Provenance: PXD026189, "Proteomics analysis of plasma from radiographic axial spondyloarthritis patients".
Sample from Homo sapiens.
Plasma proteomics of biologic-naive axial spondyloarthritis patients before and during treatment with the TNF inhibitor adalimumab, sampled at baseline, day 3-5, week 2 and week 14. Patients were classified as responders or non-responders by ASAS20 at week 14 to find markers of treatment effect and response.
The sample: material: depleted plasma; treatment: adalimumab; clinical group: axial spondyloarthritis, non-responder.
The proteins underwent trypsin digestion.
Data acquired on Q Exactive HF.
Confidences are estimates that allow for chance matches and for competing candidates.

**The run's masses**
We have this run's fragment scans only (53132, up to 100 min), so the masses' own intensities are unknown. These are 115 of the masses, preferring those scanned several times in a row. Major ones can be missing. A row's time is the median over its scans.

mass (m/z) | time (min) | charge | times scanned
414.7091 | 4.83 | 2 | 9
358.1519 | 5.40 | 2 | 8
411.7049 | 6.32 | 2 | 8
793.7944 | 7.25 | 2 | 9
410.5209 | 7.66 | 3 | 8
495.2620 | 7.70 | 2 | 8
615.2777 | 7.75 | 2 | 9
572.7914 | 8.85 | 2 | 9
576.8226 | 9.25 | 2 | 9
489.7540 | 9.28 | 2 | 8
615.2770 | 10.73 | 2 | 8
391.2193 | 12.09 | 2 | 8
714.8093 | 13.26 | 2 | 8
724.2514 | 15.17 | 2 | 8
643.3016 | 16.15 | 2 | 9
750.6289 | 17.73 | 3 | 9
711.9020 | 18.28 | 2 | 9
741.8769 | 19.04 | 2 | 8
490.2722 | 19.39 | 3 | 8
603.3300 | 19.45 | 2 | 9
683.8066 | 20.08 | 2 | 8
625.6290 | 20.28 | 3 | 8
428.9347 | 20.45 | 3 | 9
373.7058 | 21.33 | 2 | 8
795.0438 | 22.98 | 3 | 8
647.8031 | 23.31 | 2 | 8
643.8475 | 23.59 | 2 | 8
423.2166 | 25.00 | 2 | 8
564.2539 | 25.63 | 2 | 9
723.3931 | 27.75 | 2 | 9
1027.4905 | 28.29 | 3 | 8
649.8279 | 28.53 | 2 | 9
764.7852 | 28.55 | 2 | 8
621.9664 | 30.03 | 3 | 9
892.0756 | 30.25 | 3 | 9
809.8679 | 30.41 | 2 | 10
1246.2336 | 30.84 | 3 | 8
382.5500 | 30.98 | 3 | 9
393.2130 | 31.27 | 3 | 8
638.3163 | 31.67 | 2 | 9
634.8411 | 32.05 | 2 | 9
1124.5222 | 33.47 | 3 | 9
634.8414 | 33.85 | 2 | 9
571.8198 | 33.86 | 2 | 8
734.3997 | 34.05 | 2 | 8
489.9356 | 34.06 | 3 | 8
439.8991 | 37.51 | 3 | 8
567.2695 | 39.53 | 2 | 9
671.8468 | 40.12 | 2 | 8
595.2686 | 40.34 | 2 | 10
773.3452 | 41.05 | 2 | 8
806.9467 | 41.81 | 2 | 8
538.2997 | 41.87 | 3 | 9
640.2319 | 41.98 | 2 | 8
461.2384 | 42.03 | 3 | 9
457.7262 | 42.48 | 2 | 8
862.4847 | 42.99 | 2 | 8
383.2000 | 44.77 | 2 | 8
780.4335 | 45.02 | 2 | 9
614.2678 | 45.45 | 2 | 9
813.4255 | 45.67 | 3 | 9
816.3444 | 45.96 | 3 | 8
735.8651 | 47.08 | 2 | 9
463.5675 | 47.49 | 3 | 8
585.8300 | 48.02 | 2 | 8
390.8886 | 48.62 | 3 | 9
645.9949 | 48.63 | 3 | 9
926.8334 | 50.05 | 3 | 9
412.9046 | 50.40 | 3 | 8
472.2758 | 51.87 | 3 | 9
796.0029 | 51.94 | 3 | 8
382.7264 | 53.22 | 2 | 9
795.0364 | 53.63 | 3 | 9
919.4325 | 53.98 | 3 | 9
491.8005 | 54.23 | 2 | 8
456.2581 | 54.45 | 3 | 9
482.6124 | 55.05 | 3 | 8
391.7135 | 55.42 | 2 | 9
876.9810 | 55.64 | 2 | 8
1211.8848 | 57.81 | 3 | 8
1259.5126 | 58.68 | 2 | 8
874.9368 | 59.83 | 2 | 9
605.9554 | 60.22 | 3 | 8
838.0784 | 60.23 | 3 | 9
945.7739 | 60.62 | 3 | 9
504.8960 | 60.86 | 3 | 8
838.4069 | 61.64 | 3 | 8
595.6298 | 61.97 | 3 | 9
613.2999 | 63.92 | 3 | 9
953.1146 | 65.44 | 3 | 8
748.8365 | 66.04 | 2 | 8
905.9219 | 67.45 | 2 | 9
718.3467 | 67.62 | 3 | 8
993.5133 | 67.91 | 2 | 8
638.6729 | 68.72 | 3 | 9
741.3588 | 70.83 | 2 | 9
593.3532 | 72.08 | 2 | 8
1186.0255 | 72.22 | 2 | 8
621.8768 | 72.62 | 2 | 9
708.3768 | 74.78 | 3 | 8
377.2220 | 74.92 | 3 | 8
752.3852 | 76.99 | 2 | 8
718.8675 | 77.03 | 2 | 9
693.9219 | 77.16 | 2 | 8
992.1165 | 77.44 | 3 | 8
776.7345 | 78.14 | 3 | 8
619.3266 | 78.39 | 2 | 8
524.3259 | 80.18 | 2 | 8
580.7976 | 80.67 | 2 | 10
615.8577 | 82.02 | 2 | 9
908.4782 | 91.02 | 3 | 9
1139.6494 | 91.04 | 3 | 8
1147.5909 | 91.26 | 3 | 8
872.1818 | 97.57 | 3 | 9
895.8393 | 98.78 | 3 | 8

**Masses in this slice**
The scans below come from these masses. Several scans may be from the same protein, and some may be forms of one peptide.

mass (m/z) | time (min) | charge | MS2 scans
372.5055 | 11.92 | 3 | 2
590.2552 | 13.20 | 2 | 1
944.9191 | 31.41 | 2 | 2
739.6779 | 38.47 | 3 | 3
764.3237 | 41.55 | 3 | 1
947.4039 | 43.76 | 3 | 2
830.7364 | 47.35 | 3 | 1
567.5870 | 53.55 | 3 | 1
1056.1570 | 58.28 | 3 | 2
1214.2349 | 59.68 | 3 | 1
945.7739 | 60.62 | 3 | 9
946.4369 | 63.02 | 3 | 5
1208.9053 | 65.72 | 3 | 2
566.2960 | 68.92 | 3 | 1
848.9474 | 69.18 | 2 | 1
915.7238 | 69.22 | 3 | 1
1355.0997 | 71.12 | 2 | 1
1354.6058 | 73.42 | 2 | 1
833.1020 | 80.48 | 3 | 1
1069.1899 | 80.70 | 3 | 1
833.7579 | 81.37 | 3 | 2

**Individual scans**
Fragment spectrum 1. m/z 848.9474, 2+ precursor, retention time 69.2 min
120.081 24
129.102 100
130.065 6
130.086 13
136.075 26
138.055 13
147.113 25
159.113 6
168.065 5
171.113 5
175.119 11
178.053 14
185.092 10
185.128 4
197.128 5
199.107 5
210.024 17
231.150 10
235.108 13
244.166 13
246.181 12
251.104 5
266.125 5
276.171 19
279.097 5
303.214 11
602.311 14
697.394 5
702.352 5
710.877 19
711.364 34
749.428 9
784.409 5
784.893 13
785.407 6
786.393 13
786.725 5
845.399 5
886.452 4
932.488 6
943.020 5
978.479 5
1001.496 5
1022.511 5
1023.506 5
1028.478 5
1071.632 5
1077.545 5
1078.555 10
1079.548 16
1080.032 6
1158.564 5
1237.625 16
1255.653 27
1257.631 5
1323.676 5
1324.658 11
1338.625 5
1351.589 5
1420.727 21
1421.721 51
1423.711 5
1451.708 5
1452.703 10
Best hit: KFPSGTFEQ(deam)VSQ(deam)LVK
Est. probability: 90%
Marked peaks:
120.08,imm. F
129.10,y1-H2O
130.09,y1-NH3
147.11,y1
246.18,y2
276.17,b2
702.35,y13-H2O^2+
711.36,y13^2+
784.89,y14^2+
932.49,y8
1079.55,y9
1237.63,y11
1324.66,y12
1338.63,b12
1421.72,y13
1423.71,a13
1451.71,b13

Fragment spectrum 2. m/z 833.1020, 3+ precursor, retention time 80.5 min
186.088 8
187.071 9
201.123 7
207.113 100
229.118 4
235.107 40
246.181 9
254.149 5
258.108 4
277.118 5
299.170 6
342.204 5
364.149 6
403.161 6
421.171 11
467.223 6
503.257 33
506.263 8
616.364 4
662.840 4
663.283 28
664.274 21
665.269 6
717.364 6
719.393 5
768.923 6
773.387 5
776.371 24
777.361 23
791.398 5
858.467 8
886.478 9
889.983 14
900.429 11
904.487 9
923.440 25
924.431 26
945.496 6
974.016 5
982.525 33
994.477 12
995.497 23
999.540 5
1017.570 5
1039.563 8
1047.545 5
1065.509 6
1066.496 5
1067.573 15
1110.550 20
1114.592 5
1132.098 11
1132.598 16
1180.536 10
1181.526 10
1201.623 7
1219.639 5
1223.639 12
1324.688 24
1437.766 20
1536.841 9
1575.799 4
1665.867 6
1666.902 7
Best hit: SFEGLGQLEVLTLDHNQLQEVK
Est. probability: 99%
Marked peaks:
186.09,int(GQ)
187.07,int(EG)
207.11,a2
235.11,b2
246.18,y2
258.11,int(QE)
277.12,int(FE)
299.17,int(LGQ)
342.20,int(LEV)
364.15,b3
403.16,b4-H2O
421.17,b4
467.22,int(TLDH)
616.36,y5
662.84,y11^2+
719.39,y12^2+
768.92,y13^2+
858.47,y7
889.98,y15^2+
945.50,y16-NH3^2+
974.02,y17-NH3^2+
982.53,y17^2+
1067.57,y19^2+
1110.55,y9
1132.10,y20^2+
1223.64,y10
1324.69,y11
1437.77,y12
1536.84,y13
1665.87,y14
Probable second peptide in the scan: EVGTPHGIILDSVDAAFIC(cam)PGSSR, 3+, precursor 833.41. Ions: b2 229.12, y5 503.26, y6 663.28, y7 776.37, b8 791.40, b9 904.49, y8 923.44, y9 994.48, b10 1017.57, y10 1065.51, b11 1132.60, y11 1180.54, b16 1575.80

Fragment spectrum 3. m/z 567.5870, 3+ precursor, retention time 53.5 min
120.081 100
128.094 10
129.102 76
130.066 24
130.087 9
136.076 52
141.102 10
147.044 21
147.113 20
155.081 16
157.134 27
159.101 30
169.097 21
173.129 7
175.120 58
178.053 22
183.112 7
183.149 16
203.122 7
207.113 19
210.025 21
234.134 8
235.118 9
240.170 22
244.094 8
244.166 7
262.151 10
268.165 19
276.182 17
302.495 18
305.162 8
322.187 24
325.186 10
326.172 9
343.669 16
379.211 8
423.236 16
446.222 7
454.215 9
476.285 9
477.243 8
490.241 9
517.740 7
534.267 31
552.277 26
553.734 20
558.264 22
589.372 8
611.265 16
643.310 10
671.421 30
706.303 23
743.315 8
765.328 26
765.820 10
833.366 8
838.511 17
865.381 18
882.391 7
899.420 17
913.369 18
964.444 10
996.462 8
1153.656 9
Best hit: no reliable match

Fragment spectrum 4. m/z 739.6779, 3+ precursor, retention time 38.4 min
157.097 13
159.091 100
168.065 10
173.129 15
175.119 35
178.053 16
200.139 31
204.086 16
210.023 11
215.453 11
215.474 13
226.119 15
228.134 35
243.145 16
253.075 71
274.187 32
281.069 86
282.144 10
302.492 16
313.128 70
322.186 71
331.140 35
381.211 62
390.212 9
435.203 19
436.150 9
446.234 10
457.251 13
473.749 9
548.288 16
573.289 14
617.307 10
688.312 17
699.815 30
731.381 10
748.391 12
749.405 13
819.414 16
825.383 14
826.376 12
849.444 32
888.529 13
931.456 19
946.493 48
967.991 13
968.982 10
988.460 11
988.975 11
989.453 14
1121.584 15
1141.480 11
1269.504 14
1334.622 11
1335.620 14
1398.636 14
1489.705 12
Best hit: GSWVNKFPVEM(ox)THN(deam)HNFR
Est. probability: 75%
Next best: GSWVNKFPVEM(ox)THNHN(deam)FR 15%
Marked peaks (top candidate):
159.09,imm. W
175.12,y1
313.13,b3-H2O
322.19,y2
331.14,b3
390.21,int(NKF)
573.29,y4
688.31,y5
699.82,y11^2+
819.41,b7
825.38,y6
1334.62,y11-CH4SO
1335.62,y11-CH4SO M+1

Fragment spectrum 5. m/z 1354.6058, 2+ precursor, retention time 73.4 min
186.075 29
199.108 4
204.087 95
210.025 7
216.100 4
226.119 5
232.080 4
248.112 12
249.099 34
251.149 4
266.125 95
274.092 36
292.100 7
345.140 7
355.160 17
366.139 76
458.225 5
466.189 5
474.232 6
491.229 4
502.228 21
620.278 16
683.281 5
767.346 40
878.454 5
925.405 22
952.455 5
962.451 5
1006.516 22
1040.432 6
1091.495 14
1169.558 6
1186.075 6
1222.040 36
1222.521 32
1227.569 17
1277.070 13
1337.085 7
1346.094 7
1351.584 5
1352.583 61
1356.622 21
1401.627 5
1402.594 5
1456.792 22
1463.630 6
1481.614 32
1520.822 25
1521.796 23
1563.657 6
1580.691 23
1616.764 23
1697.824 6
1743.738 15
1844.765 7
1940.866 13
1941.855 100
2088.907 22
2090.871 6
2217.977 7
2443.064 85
Best hit: none found

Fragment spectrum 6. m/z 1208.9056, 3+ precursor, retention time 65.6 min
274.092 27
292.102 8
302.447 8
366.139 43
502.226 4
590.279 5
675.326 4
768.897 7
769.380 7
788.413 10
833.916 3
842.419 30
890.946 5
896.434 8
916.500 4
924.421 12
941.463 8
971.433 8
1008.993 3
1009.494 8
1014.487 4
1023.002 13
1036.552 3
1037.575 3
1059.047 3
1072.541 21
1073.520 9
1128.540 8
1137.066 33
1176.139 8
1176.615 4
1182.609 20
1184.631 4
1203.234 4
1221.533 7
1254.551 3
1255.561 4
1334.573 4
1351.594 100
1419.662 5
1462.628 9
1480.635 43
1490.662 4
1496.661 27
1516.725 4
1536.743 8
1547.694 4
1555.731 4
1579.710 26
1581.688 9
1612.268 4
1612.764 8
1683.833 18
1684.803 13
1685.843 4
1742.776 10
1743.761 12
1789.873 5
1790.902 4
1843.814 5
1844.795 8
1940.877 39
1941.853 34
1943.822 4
Best hit: KLC(cam)MAALKHQ(deam)PQEFPTYVEPTNDEIC(cam)EAFR isolated at M+1
Est. probability: 90%
Marked peaks:
502.23,int(PQEF)
590.28,int(PTYVE)
675.33,b6
768.90,b13^2+
788.41,b7
833.92,b14-NH3^2+
842.42,b14^2+
890.95,b15^2+
916.50,b8
924.42,y7
941.46,b16^2+
1014.49,b17-NH3^2+
1023.00,b17^2+
1036.55,b9-NH3
1072.54,b18^2+
1128.54,b19-NH3^2+
1137.07,b19^2+
1182.61,b10
1221.53,y20^2+
1254.55,y10
1255.56,y10 M+1
1334.57,y11-NH3
1351.59,y11
1462.63,y12-H2O
1480.64,y12
1536.74,b13
1579.71,y13
1683.83,b14
1742.78,y14
1843.81,y15
1940.88,y16

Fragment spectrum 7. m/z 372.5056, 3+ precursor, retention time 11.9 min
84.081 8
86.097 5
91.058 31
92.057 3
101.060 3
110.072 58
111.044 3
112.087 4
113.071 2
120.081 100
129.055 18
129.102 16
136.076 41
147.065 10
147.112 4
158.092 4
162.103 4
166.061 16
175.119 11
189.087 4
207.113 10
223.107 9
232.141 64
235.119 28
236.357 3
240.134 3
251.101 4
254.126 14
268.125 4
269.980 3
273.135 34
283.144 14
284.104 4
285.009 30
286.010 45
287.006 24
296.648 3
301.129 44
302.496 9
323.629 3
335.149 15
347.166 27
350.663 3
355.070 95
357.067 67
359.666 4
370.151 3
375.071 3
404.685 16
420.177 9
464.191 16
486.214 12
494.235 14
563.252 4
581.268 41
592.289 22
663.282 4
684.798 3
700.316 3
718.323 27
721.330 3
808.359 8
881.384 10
Best hit: PHYHSFDGR
Est. probability: 99%
Marked peaks:
110.07,imm. H
112.09,imm. R-NH3
120.08,imm. F
136.08,imm. Y
158.09,y1-NH3
175.12,y1
232.14,y2
235.12,b2
268.13,b4^2+
273.14,int(HY-CO)
301.13,int(HY)
347.17,y3
350.66,y6-H2O^2+
359.67,y6^2+
494.24,y4
563.25,y5-H2O
581.27,y5
700.32,y6-H2O
718.32,y6
881.38,y7

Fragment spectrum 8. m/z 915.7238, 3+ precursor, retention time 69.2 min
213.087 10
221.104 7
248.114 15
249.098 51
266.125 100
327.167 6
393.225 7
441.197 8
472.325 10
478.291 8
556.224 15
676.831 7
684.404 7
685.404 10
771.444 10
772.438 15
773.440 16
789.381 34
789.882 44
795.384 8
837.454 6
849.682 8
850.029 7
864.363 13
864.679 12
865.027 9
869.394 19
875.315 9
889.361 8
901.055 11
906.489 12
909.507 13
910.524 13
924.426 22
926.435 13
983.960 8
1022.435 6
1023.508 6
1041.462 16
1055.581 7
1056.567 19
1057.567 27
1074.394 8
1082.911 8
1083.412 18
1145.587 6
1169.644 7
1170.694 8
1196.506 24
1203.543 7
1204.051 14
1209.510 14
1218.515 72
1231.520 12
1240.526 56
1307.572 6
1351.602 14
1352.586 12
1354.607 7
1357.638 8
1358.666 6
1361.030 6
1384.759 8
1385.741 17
Best hit: HQPQEFPTYVEPTNDEIC(cam)EAFR, carrying a calcium ion in place of two protons (+37.947 Da) at an undetermined site
Est. probability: 40%
Next best: other 60%
Marked peaks:
248.11,b2-H2O
249.10,b2-NH3
266.13,b2
393.23,y3
795.38,y6
924.43,y7
1022.44,y8-NH3
1231.52,y20-H2O^2+
1240.53,y20^2+
1351.60,y11

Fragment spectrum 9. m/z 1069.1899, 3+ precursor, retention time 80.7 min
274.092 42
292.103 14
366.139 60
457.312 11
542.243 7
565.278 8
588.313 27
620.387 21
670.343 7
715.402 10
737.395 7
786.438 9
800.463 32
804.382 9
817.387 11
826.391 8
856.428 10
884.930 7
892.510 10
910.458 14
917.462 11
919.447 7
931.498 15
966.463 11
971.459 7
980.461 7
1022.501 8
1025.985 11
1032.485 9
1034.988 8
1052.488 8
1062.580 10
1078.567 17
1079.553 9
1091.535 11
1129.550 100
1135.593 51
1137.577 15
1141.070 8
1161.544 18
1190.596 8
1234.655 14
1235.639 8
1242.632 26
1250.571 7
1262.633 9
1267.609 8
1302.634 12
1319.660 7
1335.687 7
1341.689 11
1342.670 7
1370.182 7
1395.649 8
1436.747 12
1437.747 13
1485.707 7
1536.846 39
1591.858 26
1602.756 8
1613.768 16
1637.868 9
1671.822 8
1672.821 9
Best hit: HQGTITVNEEGTQ(deam)ATTVTTVGFMPLSTQVR isolated at M+1
Est. probability: 20%
Next best: HQGTITVN(deam)EEGTQ(deam)ATTVTTVGFMPLSTQVR 5%; other 75%
Marked peaks (top candidate):
737.40,b7
800.46,y7
826.39,b16-H2O^2+
884.93,b17^2+
931.50,y8
980.46,b9
1078.57,y9
1135.59,y10
1234.66,y11
1250.57,b12-NH3
1267.61,b12
1335.69,y12
1342.67,b26-H2O^2+
1436.75,y13
1437.75,y13 M+1

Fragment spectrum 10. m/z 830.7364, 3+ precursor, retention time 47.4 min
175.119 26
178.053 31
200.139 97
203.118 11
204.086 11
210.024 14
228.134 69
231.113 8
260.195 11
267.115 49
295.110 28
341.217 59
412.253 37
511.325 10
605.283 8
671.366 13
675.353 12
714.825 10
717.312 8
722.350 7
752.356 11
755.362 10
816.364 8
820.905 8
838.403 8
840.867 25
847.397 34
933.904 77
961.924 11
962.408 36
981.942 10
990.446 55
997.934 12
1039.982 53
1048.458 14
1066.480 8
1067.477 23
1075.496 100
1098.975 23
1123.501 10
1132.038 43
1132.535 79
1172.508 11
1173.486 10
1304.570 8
Best hit: NLIAVLGEHDLSEHDGDEQSRR
Est. probability: 90%
Marked peaks:
175.12,y1
200.14,a2
228.13,b2
341.22,b3
412.25,b4
511.33,b5
675.35,y5
714.83,y12^2+
840.87,y14^2+
847.40,y7
933.90,y16^2+
981.94,y17-NH3^2+
990.45,y17^2+
1039.98,y18^2+
1066.48,y19-H2O^2+
1075.50,y19^2+
1132.04,y20^2+
1132.54,y20^2+ M+1

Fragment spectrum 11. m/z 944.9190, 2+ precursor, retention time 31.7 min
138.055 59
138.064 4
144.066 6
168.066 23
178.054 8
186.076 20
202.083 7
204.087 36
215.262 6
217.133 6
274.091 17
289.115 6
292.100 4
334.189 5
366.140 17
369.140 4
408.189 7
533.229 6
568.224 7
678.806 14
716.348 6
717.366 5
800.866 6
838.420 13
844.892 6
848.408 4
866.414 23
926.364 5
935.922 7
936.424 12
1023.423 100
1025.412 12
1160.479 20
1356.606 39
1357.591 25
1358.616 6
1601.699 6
Best hit: SNSPFPVHPGTAEC(cam)C(cam)TK
Est. probability: 99%
Marked peaks:
202.08,b2
289.12,b3
334.19,int(PVH)
369.14,b4-NH3
408.19,y3
533.23,b5
568.22,y4
678.81,y12^2+
800.87,y14^2+
838.42,a8
848.41,b8-H2O
866.41,b8
926.36,y8
935.92,prec-H2O^2+
936.42,prec-H2O^2+ M+1
1023.42,y9
1160.48,y10
1356.61,y12

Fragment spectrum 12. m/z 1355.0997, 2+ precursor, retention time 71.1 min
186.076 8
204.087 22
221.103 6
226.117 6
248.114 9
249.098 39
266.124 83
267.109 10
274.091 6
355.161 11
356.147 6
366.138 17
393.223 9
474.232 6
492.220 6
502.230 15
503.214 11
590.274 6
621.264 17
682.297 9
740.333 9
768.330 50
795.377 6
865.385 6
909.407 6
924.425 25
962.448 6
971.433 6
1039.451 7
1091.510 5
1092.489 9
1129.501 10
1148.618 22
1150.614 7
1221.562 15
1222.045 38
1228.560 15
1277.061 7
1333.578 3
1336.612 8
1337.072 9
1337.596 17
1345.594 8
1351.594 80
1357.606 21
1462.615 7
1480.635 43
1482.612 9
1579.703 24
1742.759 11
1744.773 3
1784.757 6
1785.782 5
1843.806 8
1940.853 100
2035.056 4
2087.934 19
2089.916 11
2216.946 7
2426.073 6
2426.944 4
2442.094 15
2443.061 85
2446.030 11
Best hit: HQPQ(deam)EFPTYVEPTNDEIC(cam)EAFR isolated at M+1
Est. probability: 90%
Marked peaks:
226.12,int(QP)
248.11,b2-H2O
249.10,b2-NH3
266.12,b2
355.16,int(QPQ(deam))
356.15,int(PQ(deam)E)
393.22,y3
492.22,b4
503.21,int(PQ(deam)EF)
621.26,b5
682.30,y5
740.33,a6
768.33,b6
795.38,y6
865.39,b7
924.43,y7
1039.45,y8
1129.50,b9
1222.05,y20^2+
1228.56,b10
1277.06,y21-H2O^2+
1333.58,y11-H2O
1345.59,prec-H2O^2+
1351.59,y11
1357.61,b11
1462.62,y12-H2O
1480.64,y12
1579.70,y13
1742.76,y14
1784.76,b15
1843.81,y15
1940.85,y16
2087.93,y17
2426.07,y20-NH3
2443.06,y20

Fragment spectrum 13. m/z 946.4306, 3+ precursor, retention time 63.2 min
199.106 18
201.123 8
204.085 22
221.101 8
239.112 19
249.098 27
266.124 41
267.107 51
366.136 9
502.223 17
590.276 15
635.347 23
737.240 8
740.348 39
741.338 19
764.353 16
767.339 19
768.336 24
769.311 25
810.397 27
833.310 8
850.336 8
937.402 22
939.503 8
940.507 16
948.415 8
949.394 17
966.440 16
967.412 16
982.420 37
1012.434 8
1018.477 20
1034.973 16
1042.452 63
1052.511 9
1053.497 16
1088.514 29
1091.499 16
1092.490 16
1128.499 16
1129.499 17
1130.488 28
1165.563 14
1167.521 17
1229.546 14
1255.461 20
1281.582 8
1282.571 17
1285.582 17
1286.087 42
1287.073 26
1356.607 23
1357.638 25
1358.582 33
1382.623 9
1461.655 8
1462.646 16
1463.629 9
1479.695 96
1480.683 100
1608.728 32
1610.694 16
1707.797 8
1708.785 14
Best hit: HQ(deam)PQ(deam)EFPTYVEPTNDEIC(cam)EAFRK
Est. probability: 80%
Next best: other 20%
Marked peaks:
239.11,a2
249.10,b2-H2O
267.11,b2
590.28,int(PTYVE)
740.35,y12^2+
769.31,b6
810.40,y6
949.39,b8-H2O
967.41,b8
1034.97,y17^2+
1052.51,y8
1130.49,b9
1229.55,b10
1281.58,y10
1286.09,y21^2+
1358.58,b11
1382.62,y11
1461.66,y12-H2O
1462.65,y12-NH3
1479.70,y12
1608.73,y13
1707.80,y14

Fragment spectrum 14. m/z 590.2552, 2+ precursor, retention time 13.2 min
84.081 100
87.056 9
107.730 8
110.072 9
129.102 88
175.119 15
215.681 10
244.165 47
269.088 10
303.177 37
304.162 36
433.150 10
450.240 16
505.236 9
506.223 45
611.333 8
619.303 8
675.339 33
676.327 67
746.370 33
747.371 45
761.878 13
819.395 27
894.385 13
Best hit: NGNM(ox)AGISDQ(deam)R
Est. probability: 95%
Marked peaks:
87.06,a1
175.12,y1
269.09,b3-NH3
304.16,y2
433.15,b4
506.22,y4
619.30,y5
676.33,y6
747.37,y7

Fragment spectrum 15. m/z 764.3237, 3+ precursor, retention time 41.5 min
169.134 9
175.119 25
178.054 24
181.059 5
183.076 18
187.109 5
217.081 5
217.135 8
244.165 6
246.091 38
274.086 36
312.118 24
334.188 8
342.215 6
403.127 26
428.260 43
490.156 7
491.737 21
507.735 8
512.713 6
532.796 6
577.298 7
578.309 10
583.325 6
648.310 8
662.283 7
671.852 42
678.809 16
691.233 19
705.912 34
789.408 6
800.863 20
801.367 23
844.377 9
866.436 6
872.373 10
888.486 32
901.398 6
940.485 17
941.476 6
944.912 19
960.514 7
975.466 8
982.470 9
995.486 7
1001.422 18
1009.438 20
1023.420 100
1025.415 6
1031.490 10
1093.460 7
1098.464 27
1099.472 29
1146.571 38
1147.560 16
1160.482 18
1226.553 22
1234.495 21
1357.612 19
Best hit: (+26)-SC(cam)ESNSPFPVHPGTAEC(cam)C(cam)TK
Est. probability: 40%
Next best: other 60%
Marked peaks:
246.09,a2
274.09,b2
334.19,int(PVH)
403.13,b3
490.16,b4
578.31,int(PFPVH)
678.81,y12^2+
691.23,b6
800.86,y14^2+
801.37,y14^2+ M+1
844.38,y15^2+
901.40,y16^2+
944.91,y17^2+
1009.44,y18^2+
1023.42,y9
1160.48,y10

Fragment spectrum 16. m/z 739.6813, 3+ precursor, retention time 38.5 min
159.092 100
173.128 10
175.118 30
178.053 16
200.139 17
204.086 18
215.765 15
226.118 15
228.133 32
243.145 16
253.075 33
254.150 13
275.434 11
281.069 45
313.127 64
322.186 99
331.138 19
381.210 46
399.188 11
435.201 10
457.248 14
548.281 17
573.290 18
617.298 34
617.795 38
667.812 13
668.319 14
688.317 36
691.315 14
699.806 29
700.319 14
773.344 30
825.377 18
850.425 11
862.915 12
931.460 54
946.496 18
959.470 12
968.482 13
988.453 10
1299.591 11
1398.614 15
Best hit: GSWVNKFPVEM(ox)THN(deam)HNFR
Est. probability: 60%
Next best: GSWVNKFPVEM(ox)THNHN(deam)FR 30%
Marked peaks (top candidate):
159.09,imm. W
175.12,y1
243.15,int(NK)
313.13,b3-H2O
322.19,y2
331.14,b3
573.29,y4
667.81,y11-CH4SO^2+
668.32,y11-CH4SO^2+ M+1
688.32,y5
699.81,y11^2+
773.34,y12^2+
825.38,y6
1398.61,y11

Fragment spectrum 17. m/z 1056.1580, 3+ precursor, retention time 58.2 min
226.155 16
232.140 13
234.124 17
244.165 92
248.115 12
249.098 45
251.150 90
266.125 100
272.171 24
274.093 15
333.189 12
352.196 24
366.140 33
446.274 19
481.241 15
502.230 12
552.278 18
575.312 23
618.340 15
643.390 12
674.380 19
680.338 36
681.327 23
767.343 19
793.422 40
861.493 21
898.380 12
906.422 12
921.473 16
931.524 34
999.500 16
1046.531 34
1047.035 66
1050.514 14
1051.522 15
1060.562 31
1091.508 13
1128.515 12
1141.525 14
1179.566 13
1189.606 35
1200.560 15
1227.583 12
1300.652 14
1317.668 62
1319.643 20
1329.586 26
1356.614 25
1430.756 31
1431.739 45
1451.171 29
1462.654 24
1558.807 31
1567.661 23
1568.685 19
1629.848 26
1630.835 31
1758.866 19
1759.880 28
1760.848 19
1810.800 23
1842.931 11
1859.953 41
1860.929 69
Best hit: HQPQEFPTYVEPTNDEIC(triox)EAFRKDPK
Est. probability: 40%
Next best: other 60%
Marked peaks:
226.16,y2-H2O
244.17,y2
248.12,b2-H2O
249.10,b2-NH3
266.13,b2
502.23,int(PQEF)
643.39,y5
767.34,b6
861.49,y7
1128.52,b9
1141.53,y9
1200.56,y20^2+
1227.58,b10
1329.59,y22-H2O^2+
1356.61,b11
1451.17,y24^2+
1810.80,y15

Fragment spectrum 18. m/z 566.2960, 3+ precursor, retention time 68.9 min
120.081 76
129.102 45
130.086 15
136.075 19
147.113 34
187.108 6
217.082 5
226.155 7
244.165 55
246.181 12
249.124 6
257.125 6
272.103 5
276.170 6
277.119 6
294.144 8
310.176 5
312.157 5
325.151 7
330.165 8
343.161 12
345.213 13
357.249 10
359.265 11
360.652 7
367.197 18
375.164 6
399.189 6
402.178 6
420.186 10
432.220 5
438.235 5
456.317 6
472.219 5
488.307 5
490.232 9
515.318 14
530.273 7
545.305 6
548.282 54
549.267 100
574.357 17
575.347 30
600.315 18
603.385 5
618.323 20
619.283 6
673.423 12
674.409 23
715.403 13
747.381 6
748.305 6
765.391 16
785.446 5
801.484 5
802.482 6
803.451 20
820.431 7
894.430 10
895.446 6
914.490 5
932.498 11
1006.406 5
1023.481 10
Same neutral mass as scan 1, at another charge and at about the same time. Recurring here: scan 1's b2, y1, y2 and y8.
Best hit: KFPSGTFEQ(deam)VSQ(deam)LVK
Est. probability: 99%
Marked peaks:
120.08,imm. F
129.10,y1-H2O
130.09,y1-NH3
147.11,y1
246.18,y2
276.17,b2
312.16,int(SQ(deam)L-H2O)
330.17,int(SQ(deam)L)
343.16,int(PSGT)
359.27,y3
488.31,y4
490.23,int(PSGTF)
575.35,y5
600.32,b6-H2O
618.32,b6
674.41,y6
747.38,b7-H2O
765.39,b7
785.45,y7-H2O
803.45,y7
894.43,b8
914.49,y8-H2O
932.50,y8
1023.48,b9

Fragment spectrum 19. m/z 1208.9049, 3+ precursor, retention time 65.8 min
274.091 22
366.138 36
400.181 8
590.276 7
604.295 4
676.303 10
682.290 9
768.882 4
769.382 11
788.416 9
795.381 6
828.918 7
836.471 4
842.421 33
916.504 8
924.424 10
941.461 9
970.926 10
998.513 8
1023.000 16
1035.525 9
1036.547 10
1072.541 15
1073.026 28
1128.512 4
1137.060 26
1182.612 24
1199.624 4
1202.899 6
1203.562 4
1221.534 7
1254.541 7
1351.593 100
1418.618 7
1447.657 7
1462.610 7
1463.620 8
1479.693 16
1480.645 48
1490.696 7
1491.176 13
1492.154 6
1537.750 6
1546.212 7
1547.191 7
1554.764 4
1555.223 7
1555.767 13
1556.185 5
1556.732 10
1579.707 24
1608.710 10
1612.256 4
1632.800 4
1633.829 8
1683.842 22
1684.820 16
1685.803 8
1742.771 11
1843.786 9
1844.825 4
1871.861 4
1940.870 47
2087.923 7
Best hit: KLC(cam)MAALKHQ(deam)PQEFPTYVEPTNDEIC(cam)EAFR isolated at M+1
Est. probability: 90%
Marked peaks:
604.30,b5
676.30,y11^2+
682.29,y5
768.88,b13^2+
769.38,b13^2+ M+1
788.42,b7
795.38,y6
842.42,b14^2+
916.50,b8
924.42,y7
941.46,b16^2+
970.93,y16^2+
1023.00,b17^2+
1036.55,b9-NH3
1072.54,b18^2+
1137.06,b19^2+
1182.61,b10
1202.90,prec-NH3^3+
1221.53,y20^2+
1254.54,y10
1351.59,y11
1462.61,y12-H2O
1463.62,y12-NH3
1480.65,y12
1546.21,y26^2+
1579.71,y13
1683.84,b14
1742.77,y14
1843.79,y15
1940.87,y16
2087.92,y17

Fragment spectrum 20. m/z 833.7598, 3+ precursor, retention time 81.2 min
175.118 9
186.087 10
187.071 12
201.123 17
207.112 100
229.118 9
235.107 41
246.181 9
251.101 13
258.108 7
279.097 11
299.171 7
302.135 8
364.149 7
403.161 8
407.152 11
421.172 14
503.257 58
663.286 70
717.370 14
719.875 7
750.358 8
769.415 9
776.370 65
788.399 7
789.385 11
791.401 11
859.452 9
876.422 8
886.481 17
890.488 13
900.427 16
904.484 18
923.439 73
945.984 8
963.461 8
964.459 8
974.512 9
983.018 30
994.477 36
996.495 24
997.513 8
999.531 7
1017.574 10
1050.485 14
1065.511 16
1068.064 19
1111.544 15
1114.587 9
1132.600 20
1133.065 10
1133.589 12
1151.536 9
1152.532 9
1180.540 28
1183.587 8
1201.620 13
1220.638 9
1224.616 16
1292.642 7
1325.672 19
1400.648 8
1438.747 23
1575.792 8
Best hit: SFEGLGQLEVLTLDHNQ(deam)LQEVK isolated at M+1
Est. probability: 90%
Marked peaks:
207.11,a2
235.11,b2
246.18,y2
299.17,int(LGQ)
364.15,b3
403.16,b4-H2O
421.17,b4
719.88,y12^2+
769.42,y13^2+
859.45,y7
890.49,y15^2+
945.98,y16-NH3^2+
974.51,y17-NH3^2+
983.02,y17^2+
996.50,y8
1068.06,y19^2+
1111.54,y9
1132.60,y20^2+
1224.62,y10
1325.67,y11
1438.75,y12

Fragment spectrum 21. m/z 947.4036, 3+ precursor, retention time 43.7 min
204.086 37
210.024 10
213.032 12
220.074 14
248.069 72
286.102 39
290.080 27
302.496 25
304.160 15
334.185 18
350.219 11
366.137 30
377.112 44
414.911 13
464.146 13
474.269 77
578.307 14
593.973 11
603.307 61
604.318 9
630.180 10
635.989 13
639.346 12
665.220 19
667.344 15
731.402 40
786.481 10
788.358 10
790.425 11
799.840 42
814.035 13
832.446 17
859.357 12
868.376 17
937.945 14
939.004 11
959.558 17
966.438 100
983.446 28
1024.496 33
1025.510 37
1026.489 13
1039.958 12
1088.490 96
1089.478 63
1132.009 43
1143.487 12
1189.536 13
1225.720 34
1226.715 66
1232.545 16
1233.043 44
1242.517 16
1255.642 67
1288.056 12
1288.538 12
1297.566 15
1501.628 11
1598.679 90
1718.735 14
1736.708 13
Best hit: SC(cam)ESNSPFPVHPGTAEC(cam)C(triox)TKEGLER
Est. probability: 90%
Marked peaks:
220.07,a2
248.07,b2
290.08,int(C(cam)E)
304.16,y2
334.19,int(PVH)
377.11,b3
464.15,b4
474.27,y4
578.31,int(PFPVH)
603.31,y5
665.22,b6
731.40,y6
799.84,y14^2+
832.45,y7
859.36,y15-H2O^2+
868.38,y15^2+
966.44,y17^2+
983.45,y8
1039.96,y18^2+
1088.49,y19^2+
1132.01,y20^2+
1143.49,y9
1232.55,y22^2+
1233.04,y22^2+ M+1
1242.52,b11
1288.06,y23-H2O^2+
1288.54,y23-NH3^2+
1501.63,y13
1598.68,y14

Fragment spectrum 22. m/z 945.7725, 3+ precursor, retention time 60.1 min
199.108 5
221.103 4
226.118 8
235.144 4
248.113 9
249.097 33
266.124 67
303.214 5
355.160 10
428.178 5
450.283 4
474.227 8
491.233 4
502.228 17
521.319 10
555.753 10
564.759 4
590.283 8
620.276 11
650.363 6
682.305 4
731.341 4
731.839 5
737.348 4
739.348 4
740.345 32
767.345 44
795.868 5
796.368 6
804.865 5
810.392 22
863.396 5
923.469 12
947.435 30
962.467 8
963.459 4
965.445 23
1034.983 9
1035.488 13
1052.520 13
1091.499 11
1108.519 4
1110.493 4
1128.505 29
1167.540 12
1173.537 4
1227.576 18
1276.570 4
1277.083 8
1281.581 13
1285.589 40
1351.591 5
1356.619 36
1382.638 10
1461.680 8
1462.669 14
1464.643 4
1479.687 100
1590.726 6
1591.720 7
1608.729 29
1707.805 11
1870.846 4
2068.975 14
Best hit: HQPQEFPTYVEPTNDEIC(cam)EAFRK
Est. probability: 99%
Marked peaks:
199.11,int(PT)
226.12,int(QP)
248.11,b2-H2O
249.10,b2-NH3
266.12,b2
303.21,y2
355.16,int(PQE)
428.18,int(PTND)
450.28,y3
474.23,b8-H2O^2+
491.23,b4
502.23,int(PQEF)
521.32,y4
555.75,b9-H2O^2+
564.76,b9^2+
590.28,int(PTYVE)
620.28,b5
650.36,y5
731.34,y12-H2O^2+
731.84,y12-NH3^2+
739.35,a6
740.35,y12^2+
767.35,b6
795.87,y13-H2O^2+
796.37,y13-NH3^2+
804.87,y13^2+
810.39,y6
923.47,y7
947.44,b8-H2O
965.45,b8
1034.98,y17^2+
1035.49,y8-NH3
1052.52,y8
1108.52,y18^2+
1110.49,b9-H2O
1128.51,b9
1167.54,y9
1227.58,b10
1276.57,y21-H2O^2+
1277.08,y21-NH3^2+
1281.58,y10
1285.59,y21^2+
1356.62,b11
1382.64,y11
1461.68,y12-H2O
1462.67,y12-NH3
1479.69,y12
1590.73,y13-H2O
1591.72,y13-NH3
1608.73,y13
1707.81,y14
1870.85,y15
2068.98,y17

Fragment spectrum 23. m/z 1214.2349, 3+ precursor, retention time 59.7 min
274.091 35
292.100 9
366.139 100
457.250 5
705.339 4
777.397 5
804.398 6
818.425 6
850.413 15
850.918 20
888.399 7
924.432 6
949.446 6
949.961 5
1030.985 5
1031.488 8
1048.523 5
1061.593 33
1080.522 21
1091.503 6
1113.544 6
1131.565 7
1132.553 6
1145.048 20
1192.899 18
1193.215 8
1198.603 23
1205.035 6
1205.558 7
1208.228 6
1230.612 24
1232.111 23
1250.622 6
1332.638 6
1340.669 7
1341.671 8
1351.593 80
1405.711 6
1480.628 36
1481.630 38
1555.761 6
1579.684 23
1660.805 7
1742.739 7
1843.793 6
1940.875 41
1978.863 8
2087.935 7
Best hit: KLC(cam)M(ox)AALKHQ(deam)PQEFPTYVEPTNDEIC(cam)EAFR isolated at M+1
Est. probability: 90%
Marked peaks:
804.40,b7
850.41,b14^2+
850.92,b14^2+ M+1
924.43,y7
949.45,b16^2+
1030.99,b17^2+
1031.49,b17^2+ M+1
1080.52,b18^2+
1145.05,b19^2+
1198.60,b10
1208.23,prec-NH3^3+
1351.59,y11
1405.71,b12-H2O
1480.63,y12
1481.63,y12 M+1
1579.68,y13
1742.74,y14
1843.79,y15
1940.88,y16
2087.94,y17

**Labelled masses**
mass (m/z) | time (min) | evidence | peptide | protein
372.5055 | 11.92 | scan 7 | PHYHSFDGR | FCGBP
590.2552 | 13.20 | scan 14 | NGNM(ox)AGISDQ(deam)R | SERPIND1
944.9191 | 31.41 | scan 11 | SNSPFPVHPGTAEC(cam)C(cam)TK | GC
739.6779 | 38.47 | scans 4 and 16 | GSWVNKFPVEM(ox)THN(deam)HNFR (site uncertain) | SERPIND1
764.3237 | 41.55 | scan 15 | (+26)-SC(cam)ESNSPFPVHPGTAEC(cam)C(cam)TK (only a guess) | GC, if the peptide is right
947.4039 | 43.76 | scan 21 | SC(cam)ESNSPFPVHPGTAEC(cam)C(triox)TKEGLER | GC
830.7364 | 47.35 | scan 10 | NLIAVLGEHDLSEHDGDEQSRR | F7
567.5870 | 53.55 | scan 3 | unassigned | -
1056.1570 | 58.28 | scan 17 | HQPQEFPTYVEPTNDEIC(triox)EAFRKDPK (only a guess) | GC, if the peptide is right
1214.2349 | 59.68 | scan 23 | KLC(cam)M(ox)AALKHQ(deam)PQEFPTYVEPTNDEIC(cam)EAFR isolated at M+1 | GC
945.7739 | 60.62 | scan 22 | HQPQEFPTYVEPTNDEIC(cam)EAFRK | GC
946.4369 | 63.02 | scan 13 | HQ(deam)PQ(deam)EFPTYVEPTNDEIC(cam)EAFRK (uncertain) | GC, if the peptide is right
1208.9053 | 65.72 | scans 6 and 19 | KLC(cam)MAALKHQ(deam)PQEFPTYVEPTNDEIC(cam)EAFR isolated at M+1 | GC
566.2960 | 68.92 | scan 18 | KFPSGTFEQ(deam)VSQ(deam)LVK | GC
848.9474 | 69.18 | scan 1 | KFPSGTFEQ(deam)VSQ(deam)LVK | GC
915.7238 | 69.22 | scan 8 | HQPQEFPTYVEPTNDEIC(cam)EAFR + a calcium ion in place of two protons (+37.947 Da) (site open) (only a guess) | GC, if the peptide is right
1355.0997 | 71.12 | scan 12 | HQPQ(deam)EFPTYVEPTNDEIC(cam)EAFR isolated at M+1 | GC
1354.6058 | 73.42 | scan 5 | unassigned | -
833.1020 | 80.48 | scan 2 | SFEGLGQLEVLTLDHNQLQEVK | IGFALS
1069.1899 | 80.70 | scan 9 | HQGTITVNEEGTQ(deam)ATTVTTVGFMPLSTQVR isolated at M+1 (only a guess) | SERPIND1, if the peptide is right
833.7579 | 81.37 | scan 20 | SFEGLGQLEVLTLDHNQ(deam)LQEVK isolated at M+1 | IGFALS

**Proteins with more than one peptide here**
- Scans 1, 6, 11, 12, 18, 19, 21, 22 and 23: 6 peptides of Vitamin D-binding protein (GC, P02774). These scans cover residues 51-65 and 95-150 of its 474 residues. Scans 8, 13, 15 and 17 may belong here too.
- Scans 4, 14 and 16: 2 peptides of Heparin cofactor 2 (SERPIND1, P05546). These scans cover residues 297-314 and 421-431 of its 499 residues. Scan 9 may belong here too.